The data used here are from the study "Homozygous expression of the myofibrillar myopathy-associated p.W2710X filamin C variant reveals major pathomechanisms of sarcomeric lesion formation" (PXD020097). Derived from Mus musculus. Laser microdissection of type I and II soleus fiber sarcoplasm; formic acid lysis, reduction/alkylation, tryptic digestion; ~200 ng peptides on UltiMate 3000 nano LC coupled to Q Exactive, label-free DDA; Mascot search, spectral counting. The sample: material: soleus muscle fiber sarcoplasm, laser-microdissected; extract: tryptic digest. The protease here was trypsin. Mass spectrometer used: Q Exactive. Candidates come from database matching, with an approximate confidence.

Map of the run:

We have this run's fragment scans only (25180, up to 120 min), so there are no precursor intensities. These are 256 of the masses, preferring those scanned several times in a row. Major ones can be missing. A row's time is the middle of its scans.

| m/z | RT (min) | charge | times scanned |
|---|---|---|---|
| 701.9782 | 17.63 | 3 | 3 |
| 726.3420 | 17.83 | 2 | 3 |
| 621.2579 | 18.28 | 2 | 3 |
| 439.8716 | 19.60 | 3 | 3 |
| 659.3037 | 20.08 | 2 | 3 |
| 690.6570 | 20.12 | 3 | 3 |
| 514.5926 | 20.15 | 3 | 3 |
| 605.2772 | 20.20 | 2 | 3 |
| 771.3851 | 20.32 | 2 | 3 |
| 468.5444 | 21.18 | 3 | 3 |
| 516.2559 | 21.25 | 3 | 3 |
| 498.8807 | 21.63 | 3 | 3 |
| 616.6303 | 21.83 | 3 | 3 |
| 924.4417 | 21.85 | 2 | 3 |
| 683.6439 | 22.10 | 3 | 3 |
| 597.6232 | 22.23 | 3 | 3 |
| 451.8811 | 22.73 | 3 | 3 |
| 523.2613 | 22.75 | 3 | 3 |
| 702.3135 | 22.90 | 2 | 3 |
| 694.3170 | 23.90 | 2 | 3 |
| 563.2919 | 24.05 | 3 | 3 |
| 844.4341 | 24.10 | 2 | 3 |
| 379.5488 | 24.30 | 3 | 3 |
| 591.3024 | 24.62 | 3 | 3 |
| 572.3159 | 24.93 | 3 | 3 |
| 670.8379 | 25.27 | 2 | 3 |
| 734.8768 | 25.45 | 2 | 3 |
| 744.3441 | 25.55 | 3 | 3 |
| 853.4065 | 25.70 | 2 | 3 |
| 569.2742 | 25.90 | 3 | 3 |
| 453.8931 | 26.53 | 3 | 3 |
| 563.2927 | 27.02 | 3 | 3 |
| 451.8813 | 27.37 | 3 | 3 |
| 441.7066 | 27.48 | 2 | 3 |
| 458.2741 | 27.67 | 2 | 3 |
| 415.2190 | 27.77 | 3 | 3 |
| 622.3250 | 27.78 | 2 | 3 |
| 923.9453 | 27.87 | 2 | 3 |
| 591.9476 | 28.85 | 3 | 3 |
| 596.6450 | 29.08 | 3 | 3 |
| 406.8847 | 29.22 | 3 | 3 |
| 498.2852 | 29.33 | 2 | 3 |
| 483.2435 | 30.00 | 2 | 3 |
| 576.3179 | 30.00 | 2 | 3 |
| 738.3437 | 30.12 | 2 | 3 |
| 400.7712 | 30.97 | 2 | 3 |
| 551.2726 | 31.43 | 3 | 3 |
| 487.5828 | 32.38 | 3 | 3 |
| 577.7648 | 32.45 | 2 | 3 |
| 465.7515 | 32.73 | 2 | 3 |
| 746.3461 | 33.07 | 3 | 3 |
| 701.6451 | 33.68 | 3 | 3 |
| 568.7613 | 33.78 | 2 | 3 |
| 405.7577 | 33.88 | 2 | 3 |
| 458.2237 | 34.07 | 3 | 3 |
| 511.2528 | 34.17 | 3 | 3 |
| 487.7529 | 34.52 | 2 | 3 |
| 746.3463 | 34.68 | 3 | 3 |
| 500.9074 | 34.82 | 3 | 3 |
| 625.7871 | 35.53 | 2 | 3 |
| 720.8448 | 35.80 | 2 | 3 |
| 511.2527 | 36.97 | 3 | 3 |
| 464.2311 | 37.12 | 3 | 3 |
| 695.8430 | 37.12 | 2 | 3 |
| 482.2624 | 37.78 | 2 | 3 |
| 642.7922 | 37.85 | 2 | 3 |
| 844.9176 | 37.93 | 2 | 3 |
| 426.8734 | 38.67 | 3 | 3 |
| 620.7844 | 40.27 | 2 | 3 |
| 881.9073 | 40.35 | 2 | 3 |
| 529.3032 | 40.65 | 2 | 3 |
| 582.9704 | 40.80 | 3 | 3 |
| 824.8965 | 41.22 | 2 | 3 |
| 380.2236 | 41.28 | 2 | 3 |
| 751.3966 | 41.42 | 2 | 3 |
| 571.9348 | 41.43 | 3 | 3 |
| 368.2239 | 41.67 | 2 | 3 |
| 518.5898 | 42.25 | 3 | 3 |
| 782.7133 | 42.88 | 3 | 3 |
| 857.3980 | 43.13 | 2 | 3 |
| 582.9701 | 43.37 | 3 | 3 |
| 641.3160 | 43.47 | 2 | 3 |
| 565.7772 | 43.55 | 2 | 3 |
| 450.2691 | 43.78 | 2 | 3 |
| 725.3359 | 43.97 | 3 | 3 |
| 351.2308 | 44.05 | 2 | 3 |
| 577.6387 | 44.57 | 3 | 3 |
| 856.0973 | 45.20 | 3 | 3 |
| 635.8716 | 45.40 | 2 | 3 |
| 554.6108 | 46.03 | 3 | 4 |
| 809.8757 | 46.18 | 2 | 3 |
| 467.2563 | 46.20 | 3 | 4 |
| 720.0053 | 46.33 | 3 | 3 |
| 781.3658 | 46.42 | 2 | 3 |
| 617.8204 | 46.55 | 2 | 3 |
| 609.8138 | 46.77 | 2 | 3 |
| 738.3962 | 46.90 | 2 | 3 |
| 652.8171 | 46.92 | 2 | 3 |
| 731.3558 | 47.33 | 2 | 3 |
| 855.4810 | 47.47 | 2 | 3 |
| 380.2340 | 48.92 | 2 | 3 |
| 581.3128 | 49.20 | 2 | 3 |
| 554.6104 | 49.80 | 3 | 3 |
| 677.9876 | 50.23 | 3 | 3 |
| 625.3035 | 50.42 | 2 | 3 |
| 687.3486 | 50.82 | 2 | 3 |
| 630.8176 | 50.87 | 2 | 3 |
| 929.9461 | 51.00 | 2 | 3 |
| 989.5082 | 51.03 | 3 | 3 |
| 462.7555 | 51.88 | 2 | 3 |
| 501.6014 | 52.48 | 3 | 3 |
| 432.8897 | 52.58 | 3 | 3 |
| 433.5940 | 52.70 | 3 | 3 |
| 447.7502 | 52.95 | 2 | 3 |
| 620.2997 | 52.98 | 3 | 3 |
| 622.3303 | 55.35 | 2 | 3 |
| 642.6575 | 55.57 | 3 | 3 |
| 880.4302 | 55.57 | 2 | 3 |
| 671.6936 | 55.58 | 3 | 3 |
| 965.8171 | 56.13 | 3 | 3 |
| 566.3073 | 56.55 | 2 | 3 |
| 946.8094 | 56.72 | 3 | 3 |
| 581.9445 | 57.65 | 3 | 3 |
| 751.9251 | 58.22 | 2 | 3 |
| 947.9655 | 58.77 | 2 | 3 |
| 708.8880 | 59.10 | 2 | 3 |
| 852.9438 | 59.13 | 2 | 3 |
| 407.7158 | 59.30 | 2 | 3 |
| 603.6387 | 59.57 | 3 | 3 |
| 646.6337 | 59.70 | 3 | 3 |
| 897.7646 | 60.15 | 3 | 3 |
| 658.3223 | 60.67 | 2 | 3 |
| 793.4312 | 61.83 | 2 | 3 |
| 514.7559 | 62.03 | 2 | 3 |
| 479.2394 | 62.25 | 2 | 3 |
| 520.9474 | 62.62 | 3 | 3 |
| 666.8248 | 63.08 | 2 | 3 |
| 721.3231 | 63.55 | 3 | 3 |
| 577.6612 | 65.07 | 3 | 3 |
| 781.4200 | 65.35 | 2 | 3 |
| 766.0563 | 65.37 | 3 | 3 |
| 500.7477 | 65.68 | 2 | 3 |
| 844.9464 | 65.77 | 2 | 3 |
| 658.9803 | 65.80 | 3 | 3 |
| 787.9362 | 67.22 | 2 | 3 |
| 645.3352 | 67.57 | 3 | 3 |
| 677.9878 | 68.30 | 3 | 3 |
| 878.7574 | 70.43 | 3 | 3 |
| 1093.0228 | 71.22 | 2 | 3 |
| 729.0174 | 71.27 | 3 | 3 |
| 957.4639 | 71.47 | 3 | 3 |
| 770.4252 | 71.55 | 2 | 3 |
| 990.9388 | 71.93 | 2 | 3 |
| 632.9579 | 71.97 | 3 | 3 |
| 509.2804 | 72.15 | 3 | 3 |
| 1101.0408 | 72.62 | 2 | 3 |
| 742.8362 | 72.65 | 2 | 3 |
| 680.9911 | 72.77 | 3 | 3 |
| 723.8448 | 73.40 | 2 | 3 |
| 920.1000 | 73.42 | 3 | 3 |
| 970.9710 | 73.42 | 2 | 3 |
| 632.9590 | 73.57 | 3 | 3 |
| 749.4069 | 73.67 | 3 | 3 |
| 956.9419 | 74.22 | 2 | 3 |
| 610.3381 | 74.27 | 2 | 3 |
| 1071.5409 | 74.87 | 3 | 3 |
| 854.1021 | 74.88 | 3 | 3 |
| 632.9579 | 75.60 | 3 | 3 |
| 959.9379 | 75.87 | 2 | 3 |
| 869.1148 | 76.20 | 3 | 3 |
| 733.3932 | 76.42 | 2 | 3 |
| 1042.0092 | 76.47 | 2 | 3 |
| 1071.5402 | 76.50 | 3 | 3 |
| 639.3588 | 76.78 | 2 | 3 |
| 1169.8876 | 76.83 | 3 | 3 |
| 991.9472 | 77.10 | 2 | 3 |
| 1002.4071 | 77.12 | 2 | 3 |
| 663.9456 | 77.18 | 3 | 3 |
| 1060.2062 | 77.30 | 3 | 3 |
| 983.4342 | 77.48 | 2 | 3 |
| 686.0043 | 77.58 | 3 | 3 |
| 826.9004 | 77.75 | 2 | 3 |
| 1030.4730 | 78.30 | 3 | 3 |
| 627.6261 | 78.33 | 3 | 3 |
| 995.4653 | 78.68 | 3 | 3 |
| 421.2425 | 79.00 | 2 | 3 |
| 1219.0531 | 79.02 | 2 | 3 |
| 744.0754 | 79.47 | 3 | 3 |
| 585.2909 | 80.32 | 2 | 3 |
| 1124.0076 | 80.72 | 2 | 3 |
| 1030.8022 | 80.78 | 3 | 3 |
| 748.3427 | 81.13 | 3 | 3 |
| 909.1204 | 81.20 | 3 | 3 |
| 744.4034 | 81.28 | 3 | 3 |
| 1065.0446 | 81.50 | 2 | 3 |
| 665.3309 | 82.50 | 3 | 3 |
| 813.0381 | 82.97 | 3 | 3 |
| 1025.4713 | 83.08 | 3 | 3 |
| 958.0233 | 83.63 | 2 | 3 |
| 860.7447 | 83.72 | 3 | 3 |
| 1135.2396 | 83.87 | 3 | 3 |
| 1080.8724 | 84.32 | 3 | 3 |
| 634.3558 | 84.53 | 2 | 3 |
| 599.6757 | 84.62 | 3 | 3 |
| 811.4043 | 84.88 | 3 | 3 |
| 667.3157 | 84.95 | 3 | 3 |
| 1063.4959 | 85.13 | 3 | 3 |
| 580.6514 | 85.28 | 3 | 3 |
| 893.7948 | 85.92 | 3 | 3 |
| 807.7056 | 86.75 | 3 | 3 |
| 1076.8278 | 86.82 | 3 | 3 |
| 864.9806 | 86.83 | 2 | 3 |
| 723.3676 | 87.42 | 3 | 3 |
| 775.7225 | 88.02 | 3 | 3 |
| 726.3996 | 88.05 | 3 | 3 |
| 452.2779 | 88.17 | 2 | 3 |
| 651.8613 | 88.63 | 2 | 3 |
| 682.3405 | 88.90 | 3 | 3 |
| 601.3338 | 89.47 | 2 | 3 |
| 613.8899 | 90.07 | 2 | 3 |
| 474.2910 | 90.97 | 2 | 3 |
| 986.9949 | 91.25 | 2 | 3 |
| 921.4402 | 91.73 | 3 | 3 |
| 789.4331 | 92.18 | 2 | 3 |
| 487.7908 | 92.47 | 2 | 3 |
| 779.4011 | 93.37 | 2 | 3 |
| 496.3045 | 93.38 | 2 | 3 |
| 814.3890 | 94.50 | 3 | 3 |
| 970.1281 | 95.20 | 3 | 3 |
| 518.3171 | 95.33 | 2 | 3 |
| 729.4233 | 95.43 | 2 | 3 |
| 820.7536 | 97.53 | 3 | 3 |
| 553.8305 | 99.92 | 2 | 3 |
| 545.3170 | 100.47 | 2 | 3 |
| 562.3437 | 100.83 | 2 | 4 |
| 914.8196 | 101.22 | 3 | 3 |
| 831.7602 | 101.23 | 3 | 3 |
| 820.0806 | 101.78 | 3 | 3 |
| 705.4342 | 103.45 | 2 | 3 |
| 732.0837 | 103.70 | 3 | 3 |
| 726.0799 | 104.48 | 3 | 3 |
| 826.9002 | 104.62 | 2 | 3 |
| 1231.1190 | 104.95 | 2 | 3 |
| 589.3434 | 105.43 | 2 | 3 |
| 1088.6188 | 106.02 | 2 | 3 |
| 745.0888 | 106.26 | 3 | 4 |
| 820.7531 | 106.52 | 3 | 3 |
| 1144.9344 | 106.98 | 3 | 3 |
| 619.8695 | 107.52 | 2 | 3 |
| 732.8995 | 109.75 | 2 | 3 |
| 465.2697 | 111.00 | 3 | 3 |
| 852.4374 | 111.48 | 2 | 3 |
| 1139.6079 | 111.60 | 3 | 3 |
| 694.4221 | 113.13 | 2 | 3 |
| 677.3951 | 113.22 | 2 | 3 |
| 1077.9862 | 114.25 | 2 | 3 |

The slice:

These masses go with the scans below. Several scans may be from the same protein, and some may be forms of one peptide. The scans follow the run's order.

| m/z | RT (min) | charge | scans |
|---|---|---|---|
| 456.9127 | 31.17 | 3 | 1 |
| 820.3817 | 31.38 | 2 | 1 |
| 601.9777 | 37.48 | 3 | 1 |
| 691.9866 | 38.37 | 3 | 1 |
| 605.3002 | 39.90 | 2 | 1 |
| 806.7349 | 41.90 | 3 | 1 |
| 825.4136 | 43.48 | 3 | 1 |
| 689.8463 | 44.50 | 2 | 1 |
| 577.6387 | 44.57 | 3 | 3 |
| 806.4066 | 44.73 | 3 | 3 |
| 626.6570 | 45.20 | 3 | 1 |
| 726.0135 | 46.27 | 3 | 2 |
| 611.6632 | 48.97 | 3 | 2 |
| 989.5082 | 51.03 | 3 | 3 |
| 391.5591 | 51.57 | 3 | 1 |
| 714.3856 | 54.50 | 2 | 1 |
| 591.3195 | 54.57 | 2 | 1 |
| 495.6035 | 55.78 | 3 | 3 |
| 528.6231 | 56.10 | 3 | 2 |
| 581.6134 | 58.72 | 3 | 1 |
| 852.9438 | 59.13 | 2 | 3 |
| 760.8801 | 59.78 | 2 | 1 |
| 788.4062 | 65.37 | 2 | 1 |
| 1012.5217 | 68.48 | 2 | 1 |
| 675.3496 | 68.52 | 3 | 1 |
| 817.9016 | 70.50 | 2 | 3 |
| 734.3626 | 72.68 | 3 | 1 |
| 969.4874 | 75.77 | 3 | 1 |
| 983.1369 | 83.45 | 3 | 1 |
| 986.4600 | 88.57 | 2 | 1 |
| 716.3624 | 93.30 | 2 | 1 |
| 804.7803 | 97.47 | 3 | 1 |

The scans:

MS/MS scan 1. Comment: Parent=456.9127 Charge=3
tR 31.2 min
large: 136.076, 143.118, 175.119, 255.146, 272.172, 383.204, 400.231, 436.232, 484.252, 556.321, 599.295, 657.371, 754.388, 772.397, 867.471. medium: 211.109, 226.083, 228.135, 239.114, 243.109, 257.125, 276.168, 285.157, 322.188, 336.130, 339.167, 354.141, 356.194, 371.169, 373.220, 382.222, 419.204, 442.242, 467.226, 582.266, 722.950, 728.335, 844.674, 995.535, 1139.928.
Proposed peptide: INQQLDTK[Formyl]QPR - 0.90
From: Myosin-2 (Myh2, G3UW82) (or a close relative)
Marked peaks: y2 = 272.172; y5 = 657.371; y4 = 556.321; y3 = 400.231; y1 = 175.119; y6 = 772.397; y6-18 = 754.388; b4 = 484.252; y7-18 = 867.471; y3-17 = 383.204; y2-17 = 255.146; internal-NQ = 243.109; b3 = 356.194; b4-17 = 467.226; b2 = 228.135; internal-NQQ = 371.169; internal-QQ = 257.125; internal-K[Formyl]Q = 285.157; b2-17 = 211.109; y8-18 = 995.535; b3-17 = 339.167; y3-18 = 382.222

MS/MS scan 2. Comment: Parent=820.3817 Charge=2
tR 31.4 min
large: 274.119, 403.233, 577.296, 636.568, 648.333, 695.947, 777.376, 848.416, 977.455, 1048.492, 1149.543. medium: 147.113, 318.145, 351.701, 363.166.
Proposed peptide: FSGAQTAEAEASSGGAAK - 0.99
From: Myosin-2 (Myh2, G3UW82)
Marked peaks: y11 = 977.455; y13 = 1149.543; y12 = 1048.492; y8 = 648.333; y9 = 777.376; b3-18 = 274.119; y7 = 577.296; y10 = 848.416; y5 = 403.233; b4 = 363.166; y1 = 147.113

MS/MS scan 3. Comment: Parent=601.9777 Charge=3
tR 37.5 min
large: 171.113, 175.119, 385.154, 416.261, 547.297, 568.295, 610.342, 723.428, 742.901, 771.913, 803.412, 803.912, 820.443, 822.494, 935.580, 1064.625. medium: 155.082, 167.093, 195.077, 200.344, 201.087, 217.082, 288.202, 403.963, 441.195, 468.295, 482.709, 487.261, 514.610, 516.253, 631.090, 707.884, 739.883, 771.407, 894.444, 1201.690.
Proposed peptide: TPGAM[Oxidation]EHELVLH[Carbamidomethyl]QLR - 0.75; TP[Oxidation]GAMEHELVLH[Carbamidomethyl]QLR - 0.10
From: Myosin-2 (Myh2, G3UW82) (or a close relative)
Marked peaks under the best match: y5 = 723.428; y14(3+) = 568.295; y4 = 610.342; y6 = 822.494; y7 = 935.580; a2 = 171.113; y8 = 1064.625; y3 = 416.261; y13(2+) = 803.412; y1 = 175.119; y9 = 1201.690; y7(2+) = 468.295; b9-18(2+) = 482.709; y2 = 288.202; internal-PG = 155.082

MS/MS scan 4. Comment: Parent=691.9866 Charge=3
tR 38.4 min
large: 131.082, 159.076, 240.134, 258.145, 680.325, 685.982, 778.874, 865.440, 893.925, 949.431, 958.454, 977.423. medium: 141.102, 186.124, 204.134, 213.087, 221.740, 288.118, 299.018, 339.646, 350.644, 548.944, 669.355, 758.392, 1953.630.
Proposed peptide: SAETEKEMATMK[Carbamidomethyl]EEFQK - 0.35
From: Myosin-2 (Myh2, G3UW82) (or a close relative), if the peptide is right
Marked peaks: a2 = 131.082; b2 = 159.076; y6 = 865.440; y5 = 680.325; prec-18(3+) = 685.982; y12(2+) = 778.874; b9 = 977.423; y15-18(2+) = 949.431; y14(2+) = 893.925; y2-17 = 258.145; b3 = 288.118

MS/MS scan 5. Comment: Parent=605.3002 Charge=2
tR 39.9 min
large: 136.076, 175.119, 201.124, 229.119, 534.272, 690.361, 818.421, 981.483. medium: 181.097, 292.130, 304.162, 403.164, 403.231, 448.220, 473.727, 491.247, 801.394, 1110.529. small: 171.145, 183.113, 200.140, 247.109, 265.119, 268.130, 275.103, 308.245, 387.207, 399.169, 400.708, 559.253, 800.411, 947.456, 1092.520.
Proposed peptide: VEYQK[Formyl]MVER - 0.90
From: Myosin-2 (Myh2, G3UW82) (or a close relative)
Marked peaks: y7 = 981.483; y5 = 690.361; y6 = 818.421; y4 = 534.272; a2 = 201.124; b2 = 229.119; immonium Y = 136.076; y1 = 175.119; y8 = 1110.529; y6-17 = 801.394; internal-YQ = 292.130; y3 = 403.231; y7(2+) = 491.247; y2 = 304.162; internal-YQK[Formyl] = 448.220; y6-18(2+) = 400.708; y8-18 = 1092.520; y6-18 = 800.411; internal-K[Formyl]MV = 387.207

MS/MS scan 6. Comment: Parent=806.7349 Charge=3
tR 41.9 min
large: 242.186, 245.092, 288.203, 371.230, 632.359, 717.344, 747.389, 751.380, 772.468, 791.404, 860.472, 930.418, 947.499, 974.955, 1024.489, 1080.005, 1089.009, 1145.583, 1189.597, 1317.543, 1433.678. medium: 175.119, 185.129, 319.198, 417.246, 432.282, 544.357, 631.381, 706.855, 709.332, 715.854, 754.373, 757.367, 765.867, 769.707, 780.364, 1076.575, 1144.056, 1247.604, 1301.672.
Proposed peptide: IKEVTERAEDEEEIN[Deamidated]AELTAK - 0.90
From: Myosin-2 (Myh2, G3UW82) (or a close relative)
Marked peaks: y19(2+) = 1089.009; y7 = 747.389; y6 = 632.359; y17(2+) = 974.955; b2 = 242.186; y18(2+) = 1024.489; y8 = 860.472; y19-18(2+) = 1080.005; b3 = 371.230; y3 = 319.198; y4 = 432.282; y11 = 1247.604; y20-18(2+) = 1144.056

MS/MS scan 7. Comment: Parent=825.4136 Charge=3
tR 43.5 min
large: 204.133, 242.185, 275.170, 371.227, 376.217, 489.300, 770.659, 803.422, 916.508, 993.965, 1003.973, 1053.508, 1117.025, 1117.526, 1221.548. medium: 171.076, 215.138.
Proposed peptide: no peptide assigned

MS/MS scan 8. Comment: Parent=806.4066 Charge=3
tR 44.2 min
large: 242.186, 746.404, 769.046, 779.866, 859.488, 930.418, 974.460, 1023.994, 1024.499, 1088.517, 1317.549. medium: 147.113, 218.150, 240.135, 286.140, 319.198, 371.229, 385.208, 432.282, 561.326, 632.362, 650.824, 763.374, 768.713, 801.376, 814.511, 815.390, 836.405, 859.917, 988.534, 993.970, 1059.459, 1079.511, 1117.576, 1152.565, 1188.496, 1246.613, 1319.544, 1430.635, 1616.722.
Against scan 6, the neutral mass is about 0.98 Da lighter. Shared peaks include scan 6's b2, b3, y3, y4 and y6. Moved by the same mass, divided by the ion's charge: that scan's y7 to 746.404, y8 to 859.488, y11 to 1246.613, y17(2+) to 974.460, y18(2+) to 1023.994.
Proposed peptide: IKEVTERAEDEEEINAELTAK - 0.99
From: Myosin-2 (Myh2, G3UW82) (or a close relative)
Marked peaks: y19(2+) = 1088.517; y18(2+) M+1 = 1024.499; y7 = 746.404; y17(2+) = 974.460; y18(2+) = 1023.994; y8 = 859.488; b13(2+) = 779.866; b2 = 242.186; b3 = 371.229; y3 = 319.198; y19-18(2+) = 1079.511; y4 = 432.282; y11 = 1246.613; y6 = 632.362; y2 = 218.150; b14(2+) = 836.405; y5 = 561.326; y20(3+) = 768.713; y9 = 988.534; y1 = 147.113; b11(2+) = 650.824; y10 = 1117.576; y20(2+) = 1152.565

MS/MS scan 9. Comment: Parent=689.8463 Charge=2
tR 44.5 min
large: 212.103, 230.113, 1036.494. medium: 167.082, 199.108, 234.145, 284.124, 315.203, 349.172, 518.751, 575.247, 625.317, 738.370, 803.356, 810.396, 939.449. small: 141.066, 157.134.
Proposed peptide: ASAIPEGQYIDSK - 0.99
From: Myosin-2 (Myh2, G3UW82)
Marked peaks: y9 = 1036.494; b3-18 = 212.103; b3 = 230.113; y7 = 810.396; y9(2+) = 518.751; internal-PEGQY = 575.247; y5 = 625.317; internal-PEG = 284.124; y8 = 939.449; y2 = 234.145; y3 = 349.172; b2-18 = 141.066

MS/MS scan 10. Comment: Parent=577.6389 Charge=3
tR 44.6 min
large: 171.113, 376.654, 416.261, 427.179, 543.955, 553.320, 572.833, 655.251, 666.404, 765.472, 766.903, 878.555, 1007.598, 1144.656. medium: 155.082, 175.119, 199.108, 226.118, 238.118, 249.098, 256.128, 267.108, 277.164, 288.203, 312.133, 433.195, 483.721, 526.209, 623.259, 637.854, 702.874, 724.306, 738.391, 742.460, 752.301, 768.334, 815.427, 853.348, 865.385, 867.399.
Proposed peptide: TPGAMEHELVLHQLR - 0.99
From: Myosin-2 (Myh2, G3UW82) (or a close relative)
Marked peaks: y5 = 666.404; y4 = 553.320; y7 = 878.555; y6 = 765.472; y13(2+) = 766.903; y8 = 1007.598; y14(3+) = 543.955; y9(2+) = 572.833; y3 = 416.261; a2 = 171.113; y9 = 1144.656; b8(2+) = 427.179; y4(2+) = 277.164; y1 = 175.119; b2 = 199.108; internal-EH = 267.108; y14(2+) = 815.427; internal-PGA = 226.118; y12(2+) = 738.391; internal-EH-18 = 249.098; y11(2+) = 702.874; internal-PG = 155.082; y2 = 288.203; b8 = 853.348; internal-PGAMEH = 623.259; b9(2+) = 483.721; b3-18 = 238.118; b7 = 724.306; b3 = 256.128

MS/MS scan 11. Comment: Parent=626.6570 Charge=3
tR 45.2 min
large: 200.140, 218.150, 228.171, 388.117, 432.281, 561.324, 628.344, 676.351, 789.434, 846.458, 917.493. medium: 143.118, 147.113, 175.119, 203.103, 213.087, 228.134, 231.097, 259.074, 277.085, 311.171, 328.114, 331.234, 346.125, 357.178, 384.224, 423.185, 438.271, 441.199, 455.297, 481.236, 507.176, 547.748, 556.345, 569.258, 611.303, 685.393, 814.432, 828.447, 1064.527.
Proposed peptide: VKNLTEEM[Oxidation]AGLDETIAK - 0.99
From: Myosin-2 (Myh2, G3UW82) (or a close relative)
Marked peaks: y8 = 846.458; y6 = 676.351; y9 = 917.493; y2 = 218.150; y7 = 789.434; y4 = 432.281; y5 = 561.324; b2 = 228.171; y2-18 = 200.140; b7 = 814.432; internal-DET = 346.125; y1 = 147.113; y3 = 331.234; internal-NL = 228.134; internal-DET-18 = 328.114; internal-TE-28 = 203.103; b5 = 556.345; internal-EM[Oxidation]-18 = 259.074; internal-AGLD = 357.178; b4 = 455.297; b6 = 685.393; internal-TE-18 = 213.087; internal-EM[Oxidation] = 277.085; b4-17 = 438.271; y10 = 1064.527; internal-TE = 231.097; internal-TEEM[Oxidation] = 507.176; b8(2+) = 481.236; y8-18 = 828.447

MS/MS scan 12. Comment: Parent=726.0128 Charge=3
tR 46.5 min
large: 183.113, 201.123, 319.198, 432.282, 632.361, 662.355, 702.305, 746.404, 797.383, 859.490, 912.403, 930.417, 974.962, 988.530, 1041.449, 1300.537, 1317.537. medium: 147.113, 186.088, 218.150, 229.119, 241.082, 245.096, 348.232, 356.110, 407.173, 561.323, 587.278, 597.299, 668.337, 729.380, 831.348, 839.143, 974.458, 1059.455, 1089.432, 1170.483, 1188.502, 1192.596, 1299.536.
Against scan 8, the neutral mass is about 241.18 Da lighter. The peaks in common include that scan's y3, y4, y5, y6, y7, y8, y9 and y17(2+).
Proposed peptide: EVTERAEDEEEINAELTAK - 0.99
From: Myosin-2 (Myh2, G3UW82) (or a close relative)
Marked peaks: y7 = 746.404; b11 = 1317.537; b8-18 = 912.403; y8 = 859.490; a2 = 201.123; b9-18 = 1041.449; y9 = 988.530; y6 = 632.361; y3 = 319.198; y4 = 432.282; b8 = 930.417; b7-18 = 797.383; y7-17 = 729.380; b10-18 = 1170.483; b11-18 = 1299.536; b5-18 = 597.299; b6-18 = 668.337; y5 = 561.323; b9 = 1059.455; b10 = 1188.502; y2 = 218.150; y17(2+) = 974.458; internal-NA = 186.088; y1 = 147.113; b2 = 229.119

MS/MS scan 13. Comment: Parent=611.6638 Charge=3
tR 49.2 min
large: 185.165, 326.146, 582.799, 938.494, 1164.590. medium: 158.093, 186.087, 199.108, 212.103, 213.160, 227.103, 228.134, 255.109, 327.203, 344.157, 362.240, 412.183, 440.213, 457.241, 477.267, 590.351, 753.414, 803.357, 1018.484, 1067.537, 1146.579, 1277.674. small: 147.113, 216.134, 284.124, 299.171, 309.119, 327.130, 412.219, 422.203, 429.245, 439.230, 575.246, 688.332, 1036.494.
Proposed peptide: VLNASAIPEGQYIDSKK - 0.99
From: Myosin-2 (Myh2, G3UW82)
Marked peaks: y10 = 1164.590; y10(2+) = 582.799; a2 = 185.165; y8 = 938.494; internal-NA = 186.087; internal-NASA = 344.157; b2 = 213.160; y6 = 753.414; y4 = 477.267; y5 = 590.351; y10-18 = 1146.579; y9 = 1067.537; y3 = 362.240; internal-PE = 227.103; internal-NA-28 = 158.093; b3 = 327.203; internal-PEGQ = 412.183; internal-PE-28 = 199.108; internal-LN = 228.134; y11 = 1277.674; internal-PEGQYI = 688.332; internal-PEGQY = 575.246; internal-PEG = 284.124; internal-LNA = 299.171; internal-SK = 216.134; y1 = 147.113

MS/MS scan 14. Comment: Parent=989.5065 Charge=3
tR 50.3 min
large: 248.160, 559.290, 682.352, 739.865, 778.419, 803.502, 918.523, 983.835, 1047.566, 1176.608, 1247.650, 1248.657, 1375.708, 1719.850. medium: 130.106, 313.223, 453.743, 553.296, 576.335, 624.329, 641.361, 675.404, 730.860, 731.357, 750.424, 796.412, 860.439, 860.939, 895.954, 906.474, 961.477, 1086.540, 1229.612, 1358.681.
Proposed peptide: KALQEAHQQTLDDLQAEEDKVNTLTK - 0.99
From: Myosin-2 (Myh2, G3UW82) (or a close relative)
Marked peaks: b13(2+) = 739.865; b11 = 1248.657; y11 = 1247.650; y10 = 1176.608; prec-17(3+) = 983.835; b7 = 778.419; b12(2+) = 682.352; y2 = 248.160; y9 = 1047.566; y12 = 1375.708; b10-18(2+) = 559.290; b15 = 1719.850; y8 = 918.523; y7 = 803.502; y5 = 576.335; b6 = 641.361; y12-17 = 1358.681; y6 = 675.404; b15(2+) M+1 = 860.939; b16(2+) = 895.954; a7 = 750.424; b14(2+) = 796.412; b13-17(2+) = 731.357; y19-17(2+) = 1086.540; y11(2+) = 624.329; b8 = 906.474; b15(2+) = 860.439; b13-18(2+) = 730.860; b8(2+) = 453.743; b5-17 = 553.296; b3 = 313.223

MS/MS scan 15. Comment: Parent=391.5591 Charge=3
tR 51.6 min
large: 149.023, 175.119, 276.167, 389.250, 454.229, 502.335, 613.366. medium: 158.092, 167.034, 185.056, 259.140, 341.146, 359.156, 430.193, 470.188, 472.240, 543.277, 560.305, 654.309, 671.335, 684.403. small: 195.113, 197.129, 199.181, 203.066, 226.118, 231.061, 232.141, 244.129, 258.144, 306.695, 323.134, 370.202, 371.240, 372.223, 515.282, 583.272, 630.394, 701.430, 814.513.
Proposed peptide: DDKLAQLITR - 0.99
From: Myosin-2 (Myh2, G3UW82) (or a close relative)
Marked peaks: y3 = 389.250; y4 = 502.335; y2 = 276.167; y1 = 175.119; b4-18 = 454.229; y5-17 = 613.366; y2-17 = 259.140; b4 = 472.240; b5 = 543.277; b6 = 671.335; b3-18 = 341.146; y1-17 = 158.092; b6-17 = 654.309; b3 = 359.156; y6-17 = 684.403; y6 = 701.430; y5 = 630.394; y3-18 = 371.240; a2 = 203.066; y5-18(2+) = 306.695; a5 = 515.282; b2 = 231.061; y3-17 = 372.223; y7 = 814.513; internal-DK = 244.129

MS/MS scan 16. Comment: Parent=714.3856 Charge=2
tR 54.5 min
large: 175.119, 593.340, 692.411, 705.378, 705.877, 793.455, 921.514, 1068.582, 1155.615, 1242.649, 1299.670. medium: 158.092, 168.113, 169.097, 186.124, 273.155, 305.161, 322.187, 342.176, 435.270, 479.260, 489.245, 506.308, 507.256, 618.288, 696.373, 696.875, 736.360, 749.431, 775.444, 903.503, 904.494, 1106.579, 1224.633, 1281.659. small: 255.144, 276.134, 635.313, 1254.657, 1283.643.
Proposed peptide: KGSSFQTVSALFR - 0.99
From: Myosin-2 (Myh2, G3UW82) (or a close relative)
Marked peaks: y7 = 793.455; y12 = 1299.670; y8 = 921.514; y9 = 1068.582; prec-17(2+) = 705.877; y5 = 593.340; y11 = 1242.649; y6 = 692.411; y10 = 1155.615; y1 = 175.119; prec-18(2+) = 705.378; y2-17 = 305.161; y8-17 = 904.494; b2 = 186.124; y3 = 435.270; b5 = 507.256; y2 = 322.187; b3 = 273.155; y4 = 506.308; b5-18 = 489.245; y12-18 = 1281.659; a5 = 479.260; b4-18 = 342.176; b6-17 = 618.288; y8-18 = 903.503; b11 = 1106.579; y7-18 = 775.444; b2-18 = 168.113; b2-17 = 169.097; y1-17 = 158.092; b7 = 736.360; y11-18 = 1224.633; internal-FQ = 276.134; b3-18 = 255.144; b6 = 635.313

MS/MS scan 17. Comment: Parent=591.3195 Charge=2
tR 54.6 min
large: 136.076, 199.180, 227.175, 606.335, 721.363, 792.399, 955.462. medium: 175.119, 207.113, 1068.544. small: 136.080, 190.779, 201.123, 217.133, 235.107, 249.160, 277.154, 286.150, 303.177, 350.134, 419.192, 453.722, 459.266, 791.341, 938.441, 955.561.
Proposed peptide: ILYADFK[Formyl]QR - 0.90
From: Myosin-2 (Myh2, G3UW82) (or a close relative)
Marked peaks: y7 = 955.462; y6 = 792.399; y4 = 606.335; a2 = 199.180; y5 = 721.363; immonium Y = 136.076; b2 = 227.175; y8 = 1068.544; y1 = 175.119; internal-YA-28 = 207.113; internal-YA = 235.107; internal-LY = 277.154; internal-LY-28 = 249.160; y2-17 = 286.150; y3 = 459.266; y7-17 = 938.441; internal-YAD = 350.134; internal-DFK[Formyl] = 419.192; y2 = 303.177

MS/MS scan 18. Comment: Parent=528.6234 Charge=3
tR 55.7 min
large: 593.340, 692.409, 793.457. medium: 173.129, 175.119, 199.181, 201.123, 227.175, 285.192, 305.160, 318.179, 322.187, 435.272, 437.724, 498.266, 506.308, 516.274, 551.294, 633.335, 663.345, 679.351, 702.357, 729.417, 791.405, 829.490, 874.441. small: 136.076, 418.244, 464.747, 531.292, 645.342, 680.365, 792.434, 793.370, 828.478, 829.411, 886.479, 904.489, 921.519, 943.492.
Compared with scan 16, the neutral mass is about 156.09 Da heavier. Shared peaks include that scan's y1, y2, y3, y4, y5, y6, y7 and y8. Shifted by that mass: that scan's b5 to 663.345 (b6 here), b6 to 791.405 (b7 here).
Proposed peptide: KK[Formyl]GSSFQTVSALFR - 0.80; K[Formyl]KGSSFQTVSALFR - 0.05
From: Myosin-2 (Myh2, G3UW82) (or a close relative)
Marked peaks under the best match: y5 = 593.340; y7 = 793.457; y6 = 692.409; b6 = 663.345; y1 = 175.119; y3 = 435.272; y4 = 506.308; y2-17 = 305.160; b5 = 516.274; b8-18(2+) = 437.724; b7 = 791.405; b8-18 = 874.441; y2 = 322.187; internal-TV = 201.123; b2 = 285.192; internal-TV-28 = 173.129; b5-18 = 498.266; y8 = 921.519; b6-18 = 645.342; prec(2+) = 792.434; y3-17 = 418.244; y8-17 = 904.489

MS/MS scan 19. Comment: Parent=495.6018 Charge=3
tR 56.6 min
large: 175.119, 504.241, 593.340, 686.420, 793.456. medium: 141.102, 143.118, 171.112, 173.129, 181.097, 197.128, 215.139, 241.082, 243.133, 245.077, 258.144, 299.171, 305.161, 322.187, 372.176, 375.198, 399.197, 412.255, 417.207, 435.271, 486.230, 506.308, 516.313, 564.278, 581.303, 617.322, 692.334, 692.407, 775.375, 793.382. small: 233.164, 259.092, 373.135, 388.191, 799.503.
Compared with scan 16, the neutral mass is about 57.03 Da heavier. The peaks in common include scan 16's y1, y2, y3, y4, y5, y6 and y7. Moved by the same mass: that scan's b5 to 564.278, b6 to 692.334, b7 to 793.382.
Proposed peptide: [Carbamidomethyl]-KGSSFQTVSALFR - 0.65; K[Carbamidomethyl]GSSFQTVSALFR - 0.05
From: Myosin-2 (Myh2, G3UW82) (or a close relative), if the peptide is right
Marked peaks under the best match: y5 = 593.340; y7 = 793.456; y1 = 175.119; y6 = 692.407; y4 = 506.308; y3 = 435.271; b5 = 564.278; b7-18 = 775.375; y2-17 = 305.161; y2 = 322.187; b6 = 692.334; b7 = 793.382; b4-18 = 399.197; b4 = 417.207; internal-VSA = 258.144; b7-18(2+) = 388.191

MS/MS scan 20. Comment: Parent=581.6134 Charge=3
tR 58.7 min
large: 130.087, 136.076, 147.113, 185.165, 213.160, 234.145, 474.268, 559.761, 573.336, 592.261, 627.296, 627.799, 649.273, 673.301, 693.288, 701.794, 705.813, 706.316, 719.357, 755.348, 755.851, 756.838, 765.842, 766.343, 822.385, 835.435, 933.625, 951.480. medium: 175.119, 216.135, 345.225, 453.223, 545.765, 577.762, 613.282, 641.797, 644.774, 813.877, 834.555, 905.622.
Proposed peptide: VLNASAIPEGQYIDSK with a calcium ion in place of two protons (+37.947 Da); the site is not settled - 0.40
From: Myosin-2 (Myh2, G3UW82), if the peptide is right
Marked peaks: y2 = 234.145; a2 = 185.165; y14(2+) M+1 = 766.343; y14(2+) = 765.842; y14-18(2+) = 756.838; immonium Y = 136.076; b2 = 213.160; y15(2+) = 822.385; y1 = 147.113; y1-17 = 130.087; y12(2+) = 673.301; y15-17(2+) = 813.877; y2-18 = 216.135

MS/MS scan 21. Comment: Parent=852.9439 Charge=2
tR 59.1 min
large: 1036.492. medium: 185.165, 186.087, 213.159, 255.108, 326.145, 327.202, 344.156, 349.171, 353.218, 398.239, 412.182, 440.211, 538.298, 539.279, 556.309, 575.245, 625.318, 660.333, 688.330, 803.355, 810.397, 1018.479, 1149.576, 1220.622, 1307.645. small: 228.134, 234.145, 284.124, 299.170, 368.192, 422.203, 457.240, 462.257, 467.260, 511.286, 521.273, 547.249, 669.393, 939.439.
Against scan 13, the neutral mass is about 128.10 Da lighter. Shared peaks include that scan's b2 and b3. Shifted by that mass: that scan's y3 to 234.145 (y2 here), y4 to 349.171 (y3 here), y5 to 462.257 (y4 here), y6 to 625.318 (y5 here), y8 to 810.397 (y7 here).
Proposed peptide: VLNASAIPEGQYIDSK - 0.99
From: Myosin-2 (Myh2, G3UW82)
Marked peaks: y9 = 1036.492; y10 = 1149.576; y7 = 810.397; b6 = 556.309; b6-18 = 538.298; b3 = 327.202; internal-PEGQYI = 688.330; internal-PEGQY = 575.245; y5 = 625.318; a2 = 185.165; b6-17 = 539.279; internal-PEGQ = 412.182; y9-18 = 1018.479; y12 = 1307.645; b2 = 213.159; y3 = 349.171; internal-NASA = 344.156; internal-NA = 186.087; b4 = 398.239; y11 = 1220.622; internal-LN = 228.134; y4 = 462.257; b5-18 = 467.260; y2 = 234.145; internal-PEG = 284.124; internal-LNA = 299.170; y8 = 939.439; b7 = 669.393

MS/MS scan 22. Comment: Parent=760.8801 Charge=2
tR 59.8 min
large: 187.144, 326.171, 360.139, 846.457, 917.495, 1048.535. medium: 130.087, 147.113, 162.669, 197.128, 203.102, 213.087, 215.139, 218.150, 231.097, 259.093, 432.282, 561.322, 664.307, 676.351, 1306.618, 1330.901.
Compared with scan 11, the neutral mass is about 357.20 Da lighter. Recurring here: that scan's y1, y2, y4, y5, y6, y8 and y9.
Proposed peptide: LTEEMAGLDETIAK - 0.99
From: Myosin-2 (Myh2, G3UW82) (or a close relative)
Marked peaks: y9 = 917.495; y8 = 846.457; a2 = 187.144; y10 = 1048.535; b3-18 = 326.171; internal-TEE = 360.139; internal-EE = 259.093; y6 = 676.351; y12 = 1306.618; y5 = 561.322; b2 = 215.139; internal-TE = 231.097; y2 = 218.150; y4 = 432.282; b2-18 = 197.128; internal-TE-18 = 213.087; internal-TE-28 = 203.102; y1 = 147.113; y1-17 = 130.087

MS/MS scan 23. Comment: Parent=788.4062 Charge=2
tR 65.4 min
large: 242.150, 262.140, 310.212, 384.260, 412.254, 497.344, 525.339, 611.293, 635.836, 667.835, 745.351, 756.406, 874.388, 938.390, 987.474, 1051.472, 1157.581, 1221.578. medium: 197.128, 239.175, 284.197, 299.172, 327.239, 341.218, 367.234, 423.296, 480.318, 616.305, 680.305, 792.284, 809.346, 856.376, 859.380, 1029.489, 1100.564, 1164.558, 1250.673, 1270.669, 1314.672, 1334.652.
Proposed peptide: AGLLGLLEEM[Oxidation]RDDK - 0.99
From: Myosin-2 (Myh2, G3UW82) (or a close relative)
Marked peaks: y10-64 = 1157.581; b3 = 242.150; y8-64 = 987.474; y8 = 1051.472; y10 = 1221.578; prec-64(2+) = 756.406; y7 = 938.390; y7-64 = 874.388; a5 = 384.260; b5 = 412.254; a6 = 497.344; y11(2+) = 667.835; y2 = 262.140; y10(2+) = 611.293; y11-64(2+) = 635.836; b6 = 525.339; y6-64 = 745.351; y5-64 = 616.305; y9-64 = 1100.564; y9 = 1164.558; y6 = 809.346; b12-64 = 1250.673; internal-GLL = 284.197; y5 = 680.305; y11-64 = 1270.669; b12 = 1314.672; y11 = 1334.652; internal-GLLG = 341.218

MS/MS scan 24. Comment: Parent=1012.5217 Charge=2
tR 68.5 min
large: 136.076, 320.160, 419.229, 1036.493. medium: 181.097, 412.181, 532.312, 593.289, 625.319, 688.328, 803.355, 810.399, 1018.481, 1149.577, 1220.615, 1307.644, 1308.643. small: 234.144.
Against scan 21, the neutral mass is about 319.16 Da heavier. Shared peaks include that scan's y2, y5, y7, y9, y10, y11 and y12. Moved by the same mass: that scan's b2 to 532.312 (b4 here).
Proposed peptide: YK[Formyl]VLNASAIPEGQYIDSK - 0.80; [Formyl]-YKVLNASAIPEGQYIDSK - 0.05
From: Myosin-2 (Myh2, G3UW82)
Marked peaks under the best match: y9 = 1036.493; b2 = 320.160; b3 = 419.229; immonium Y = 136.076; y5 = 625.319; y12 M+1 = 1308.643; y7 = 810.399; y12 = 1307.644; internal-PEGQ = 412.181; internal-PEGQYI = 688.328; y9-18 = 1018.481; y10 = 1149.577; y11 = 1220.615; b4 = 532.312; y2 = 234.144

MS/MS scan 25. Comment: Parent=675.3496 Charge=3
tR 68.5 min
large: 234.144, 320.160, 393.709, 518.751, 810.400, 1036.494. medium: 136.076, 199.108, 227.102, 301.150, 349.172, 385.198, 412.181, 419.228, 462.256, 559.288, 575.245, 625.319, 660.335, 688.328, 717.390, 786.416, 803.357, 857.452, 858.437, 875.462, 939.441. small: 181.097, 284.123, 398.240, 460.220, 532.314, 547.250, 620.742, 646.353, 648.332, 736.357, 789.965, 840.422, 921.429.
Relative to scan 21, the neutral mass is about 319.15 Da heavier. Recurring here: that scan's y2, y3, y4, y5, y7, y8 and y9. Moved by the same mass: scan 21's b2 to 532.314 (b4 here), b3 to 646.353 (b5 here), b4 to 717.390 (b6 here), b6 to 875.462 (b8 here).
Proposed peptide: YK[Formyl]VLNASAIPEGQYIDSK - 0.50; [Formyl]-YKVLNASAIPEGQYIDSK - 0.35
From: Myosin-2 (Myh2, G3UW82)
Marked peaks under the best match: y9 = 1036.494; y7 = 810.400; b7-18(2+) = 393.709; b2 = 320.160; y9(2+) = 518.751; y2 = 234.144; b3 = 419.228; b7-18 = 786.416; internal-PEGQY = 575.245; internal-PE-28 = 199.108; y5 = 625.319; internal-PE = 227.102; b8-18 = 857.452; b8-17 = 858.437; internal-PEGQ = 412.181; immonium Y = 136.076; internal-PEGQYI = 688.328; y3 = 349.172; y4 = 462.256; y8 = 939.441; b8 = 875.462; b6 = 717.390; b4 = 532.314; y8-18 = 921.429; internal-PEG = 284.123; internal-VLNA = 398.240; b5 = 646.353; y6-17 = 736.357

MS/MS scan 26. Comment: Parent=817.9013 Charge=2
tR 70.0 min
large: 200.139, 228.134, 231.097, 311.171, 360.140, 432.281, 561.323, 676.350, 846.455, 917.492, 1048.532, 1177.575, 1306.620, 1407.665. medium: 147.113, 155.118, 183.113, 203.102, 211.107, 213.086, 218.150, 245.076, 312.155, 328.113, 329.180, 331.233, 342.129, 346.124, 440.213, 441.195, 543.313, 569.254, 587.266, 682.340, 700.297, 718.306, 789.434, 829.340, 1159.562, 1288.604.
Compared with scan 22, this peptide measures about 114.04 Da heavier. The peaks in common include that scan's y2, y4, y5, y6, y8, y9, y10 and y12. Moved by the same mass: that scan's b2 to 329.180 (b3 here).
Proposed peptide: NLTEEMAGLDETIAK - 0.99
From: Myosin-2 (Myh2, G3UW82) (or a close relative)
Marked peaks: a2 = 200.139; y8 = 846.455; y9 = 917.492; b2 = 228.134; y13 = 1407.665; y10 = 1048.532; y11 = 1177.575; y6 = 676.350; b3-18 = 311.171; y12 = 1306.620; internal-TEE = 360.140; internal-TE = 231.097; y5 = 561.323; y4 = 432.281; b5-18 = 569.254; y2 = 218.150; y7 = 789.434; b3 = 329.180; b5 = 587.266; internal-TE-28 = 203.102; b4-18 = 440.213; y3 = 331.233; b2-17 = 211.107; y11-18 = 1159.562; b4-17 = 441.195; b6-18 = 700.297; y12-18 = 1288.604; internal-TE-18 = 213.086; b8-17 = 829.340; y1 = 147.113; y5-18 = 543.313; b3-17 = 312.155; internal-DET-18 = 328.113; b6 = 718.306; internal-DET = 346.124; internal-TEE-18 = 342.129; internal-DE = 245.076

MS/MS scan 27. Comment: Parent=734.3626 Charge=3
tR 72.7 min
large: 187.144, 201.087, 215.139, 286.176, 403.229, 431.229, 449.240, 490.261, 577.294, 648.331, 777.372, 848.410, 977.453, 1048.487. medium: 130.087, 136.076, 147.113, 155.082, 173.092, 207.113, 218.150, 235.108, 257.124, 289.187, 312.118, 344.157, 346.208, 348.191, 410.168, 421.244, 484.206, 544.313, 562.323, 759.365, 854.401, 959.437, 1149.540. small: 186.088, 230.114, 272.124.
Relative to scan 2, the neutral mass is about 561.32 Da heavier. Recurring here: that scan's y5, y7, y8, y9, y10, y11, y12 and y13.
Proposed peptide: TLAYLFSGAQTAEAEASSGGAAK - 0.99
From: Myosin-2 (Myh2, G3UW82)
Marked peaks: a2 = 187.144; y8 = 648.331; y7 = 577.294; y10 = 848.410; b2 = 215.139; y11 = 977.453; y9 = 777.372; b3 = 286.176; y6 = 490.261; internal-AE = 201.087; y12 = 1048.487; y5 = 403.229; b4 = 449.240; b4-18 = 431.229; internal-AY-28 = 207.113; y13 = 1149.540; y2 = 218.150; internal-AY = 235.108; y11-18 = 959.437; y9-18 = 759.365; internal-TA = 173.092; internal-LAY = 348.191; immonium Y = 136.076; b5-18 = 544.313; y4 = 346.208; b5 = 562.323; y1 = 147.113; y3 = 289.187; internal-TA-18 = 155.082; y1-17 = 130.087; a4 = 421.244; internal-GAQ = 257.124; internal-SGAQ = 344.157; internal-QT = 230.114; internal-AEA = 272.124; internal-GGA = 186.088

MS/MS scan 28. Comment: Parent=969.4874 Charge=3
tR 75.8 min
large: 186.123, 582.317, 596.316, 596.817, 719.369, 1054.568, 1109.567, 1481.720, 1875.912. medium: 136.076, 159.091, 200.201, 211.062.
Proposed peptide: GKAEAHFSLIHYAGTVDYNITGWLDK - 0.60
From: Myosin-2 (Myh2, G3UW82), if the peptide is right
Marked peaks: b10 = 1054.568; y6 = 719.369; b11(2+) = 596.316; y9 = 1109.567; y13 = 1481.720; b2 = 186.123; immonium W = 159.091; immonium Y = 136.076

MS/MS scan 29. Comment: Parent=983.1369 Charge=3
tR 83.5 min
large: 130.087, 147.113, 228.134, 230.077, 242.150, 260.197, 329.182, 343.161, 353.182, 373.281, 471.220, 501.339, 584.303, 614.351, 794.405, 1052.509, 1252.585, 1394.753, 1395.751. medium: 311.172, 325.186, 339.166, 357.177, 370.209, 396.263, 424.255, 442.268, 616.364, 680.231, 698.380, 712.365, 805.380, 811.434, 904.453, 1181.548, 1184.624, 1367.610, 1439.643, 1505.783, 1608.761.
Proposed peptide: NDLQLQVQAEAEGLADAEERC[Trioxidation]DQLIK - 0.85
From: Myosin-2 (Myh2, G3UW82)
Marked peaks: b3 = 343.161; b2 = 230.077; y1 = 147.113; y3 = 373.281; y2 = 260.197; b4 = 471.220; internal-LQ = 242.150; y10 = 1252.585; b5 = 584.303; y1-17 = 130.087; internal-QV = 228.134; y4 = 501.339; b7-17 = 794.405; y8 = 1052.509; y9 = 1181.548; y11 = 1367.610; internal-DLQ = 357.177; y5 = 616.364; internal-QLQ = 370.209; y14 = 1608.761; b6 = 712.365; b7 = 811.434

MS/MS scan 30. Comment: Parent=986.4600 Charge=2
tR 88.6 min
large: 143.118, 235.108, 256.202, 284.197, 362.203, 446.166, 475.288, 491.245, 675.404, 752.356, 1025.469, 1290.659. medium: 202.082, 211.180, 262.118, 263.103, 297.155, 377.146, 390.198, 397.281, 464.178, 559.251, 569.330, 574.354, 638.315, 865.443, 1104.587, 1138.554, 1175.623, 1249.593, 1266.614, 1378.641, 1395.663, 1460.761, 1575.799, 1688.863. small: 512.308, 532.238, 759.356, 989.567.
Proposed peptide: DFNSLEQLC[Carbamidomethyl]INFTNEK - 0.99
From: Myosin-2 (Myh2, G3UW82) (or a close relative)
Marked peaks: y8 = 1025.469; y6 = 752.356; a2 = 235.108; y4 = 491.245; b4-18 = 446.166; y11 = 1395.663; y10 = 1266.614; y9 = 1138.554; y7 = 865.443; b4 = 464.178; y10-17 = 1249.593; y5 = 638.315; b3 = 377.146; y3 = 390.198; b2 = 263.103; internal-FN = 262.118; b5-18 = 559.251; internal-NS = 202.082; y11-17 = 1378.641

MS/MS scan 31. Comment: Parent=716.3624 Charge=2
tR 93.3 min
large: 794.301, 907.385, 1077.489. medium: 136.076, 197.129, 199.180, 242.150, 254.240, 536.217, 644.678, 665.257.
Against scan 23, this peptide measures about 144.09 Da lighter. The peaks in common include that scan's b3. Moved by the same mass: scan 23's y5 to 536.217 (y4 here), y6 to 665.257 (y5 here), y7 to 794.301 (y6 here), y8 to 907.385 (y7 here), y10 to 1077.489 (y9 here).
Proposed peptide: AGLLGLLEEMRDD - 0.99
From: Myosin-2 (Myh2, G3UW82) (or a close relative)
Marked peaks: y9 = 1077.489; y7 = 907.385; y6 = 794.301; y5 = 665.257; b3 = 242.150; y4 = 536.217

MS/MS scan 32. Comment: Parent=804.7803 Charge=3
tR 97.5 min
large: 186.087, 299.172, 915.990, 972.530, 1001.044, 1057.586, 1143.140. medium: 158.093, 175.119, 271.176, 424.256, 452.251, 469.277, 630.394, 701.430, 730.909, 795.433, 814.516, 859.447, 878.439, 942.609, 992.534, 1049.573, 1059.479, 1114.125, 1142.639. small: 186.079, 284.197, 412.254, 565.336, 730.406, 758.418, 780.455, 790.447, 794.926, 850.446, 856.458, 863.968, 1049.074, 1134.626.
Compared with scan 15, this peptide measures about 1239.66 Da heavier. Recurring here: scan 15's y1, y5, y6 and y7.
Proposed peptide: [Carbamidomethyl]-AGLLGLLEEMRDDKLAQLITR - 0.80
From: Myosin-2 (Myh2, G3UW82) (or a close relative), if the peptide is right
Marked peaks: y17(2+) = 1001.044; b2 = 186.087; y18(2+) = 1057.586; b3 = 299.172; y15(2+) = 915.990; y20(2+) M+1 = 1143.140; y16(2+) = 972.530; y19(2+) = 1114.125; y20(2+) = 1142.639; y14(2+) = 859.447; y8 = 942.609; a2 = 158.093; y6 = 701.430; y17-17(2+) = 992.534; y7 = 814.516; y18-17(2+) M+1 = 1049.573; b5 = 469.277; y1 = 175.119; a3 = 271.176; y5 = 630.394; y18-17(2+) = 1049.074; y13(2+) = 794.926; b15(2+) = 856.458; y12(2+) = 730.406; y14-18(2+) = 850.446; b4 = 412.254; internal-GLL = 284.197

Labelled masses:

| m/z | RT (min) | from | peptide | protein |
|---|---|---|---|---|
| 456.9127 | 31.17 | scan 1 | INQQLDTK[Formyl]QPR | Myh2 (or a close relative) |
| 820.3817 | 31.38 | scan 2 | FSGAQTAEAEASSGGAAK | Myh2 |
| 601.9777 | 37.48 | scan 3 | TPGAM[Oxidation]EHELVLH[Carbamidomethyl]QLR (site uncertain) | Myh2 (or a close relative) |
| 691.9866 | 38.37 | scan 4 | SAETEKEMATMK[Carbamidomethyl]EEFQK (only a guess) | Myh2 (or a close relative), if the peptide is right |
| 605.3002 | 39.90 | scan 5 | VEYQK[Formyl]MVER | Myh2 (or a close relative) |
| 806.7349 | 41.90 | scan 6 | IKEVTERAEDEEEIN[Deamidated]AELTAK | Myh2 (or a close relative) |
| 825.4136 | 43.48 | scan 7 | no label | - |
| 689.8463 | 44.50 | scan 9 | ASAIPEGQYIDSK | Myh2 |
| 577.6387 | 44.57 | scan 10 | TPGAMEHELVLHQLR | Myh2 (or a close relative) |
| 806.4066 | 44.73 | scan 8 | IKEVTERAEDEEEINAELTAK | Myh2 (or a close relative) |
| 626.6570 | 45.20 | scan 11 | VKNLTEEM[Oxidation]AGLDETIAK | Myh2 (or a close relative) |
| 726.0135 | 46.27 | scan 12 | EVTERAEDEEEINAELTAK | Myh2 (or a close relative) |
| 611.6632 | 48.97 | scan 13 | VLNASAIPEGQYIDSKK | Myh2 |
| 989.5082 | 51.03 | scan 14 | KALQEAHQQTLDDLQAEEDKVNTLTK | Myh2 (or a close relative) |
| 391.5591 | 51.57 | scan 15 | DDKLAQLITR | Myh2 (or a close relative) |
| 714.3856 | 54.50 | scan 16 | KGSSFQTVSALFR | Myh2 (or a close relative) |
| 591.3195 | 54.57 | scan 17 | ILYADFK[Formyl]QR | Myh2 (or a close relative) |
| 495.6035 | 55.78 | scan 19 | [Carbamidomethyl]-KGSSFQTVSALFR (uncertain) | Myh2 (or a close relative), if the peptide is right |
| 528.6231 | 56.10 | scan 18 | KK[Formyl]GSSFQTVSALFR (site uncertain) | Myh2 (or a close relative) |
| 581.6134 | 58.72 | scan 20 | VLNASAIPEGQYIDSK + a calcium ion in place of two protons (+37.947 Da) (site open) (only a guess) | Myh2, if the peptide is right |
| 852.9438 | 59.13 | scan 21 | VLNASAIPEGQYIDSK | Myh2 |
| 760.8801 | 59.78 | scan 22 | LTEEMAGLDETIAK | Myh2 (or a close relative) |
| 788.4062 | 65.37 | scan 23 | AGLLGLLEEM[Oxidation]RDDK | Myh2 (or a close relative) |
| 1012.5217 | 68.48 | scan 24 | YK[Formyl]VLNASAIPEGQYIDSK (site uncertain) | Myh2 |
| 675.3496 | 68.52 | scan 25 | YK[Formyl]VLNASAIPEGQYIDSK (site uncertain) | Myh2 |
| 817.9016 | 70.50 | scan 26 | NLTEEMAGLDETIAK | Myh2 (or a close relative) |
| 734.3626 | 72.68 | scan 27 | TLAYLFSGAQTAEAEASSGGAAK | Myh2 |
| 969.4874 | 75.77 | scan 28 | GKAEAHFSLIHYAGTVDYNITGWLDK (uncertain) | Myh2, if the peptide is right |
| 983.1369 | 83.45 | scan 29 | NDLQLQVQAEAEGLADAEERC[Trioxidation]DQLIK | Myh2 |
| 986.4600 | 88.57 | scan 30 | DFNSLEQLC[Carbamidomethyl]INFTNEK | Myh2 (or a close relative) |
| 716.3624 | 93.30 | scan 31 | AGLLGLLEEMRDD | Myh2 (or a close relative) |
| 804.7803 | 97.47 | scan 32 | [Carbamidomethyl]-AGLLGLLEEMRDDKLAQLITR (uncertain) | Myh2 (or a close relative), if the peptide is right |

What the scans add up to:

- Scans 1, 2, 3, 5, 6, 8, 9, 10, 11, 12, 13, 14, 15, 16, 17, 18, 21, 22, 23, 24, 25, 26, 27, 29, 30 and 31: 23 peptides of Myosin-2 (Myh2, G3UW82). These scans cover residues 446-456, 472-487, 619-641, 646-659, 687-701, 720-747, 774-794, 806-814, 892-917, 926-946, 982-998 and 1004-1029 of its 1942 residues. 16 of the peptides could also come from a close relative. Scans 4, 19, 20, 28 and 32 may belong here too.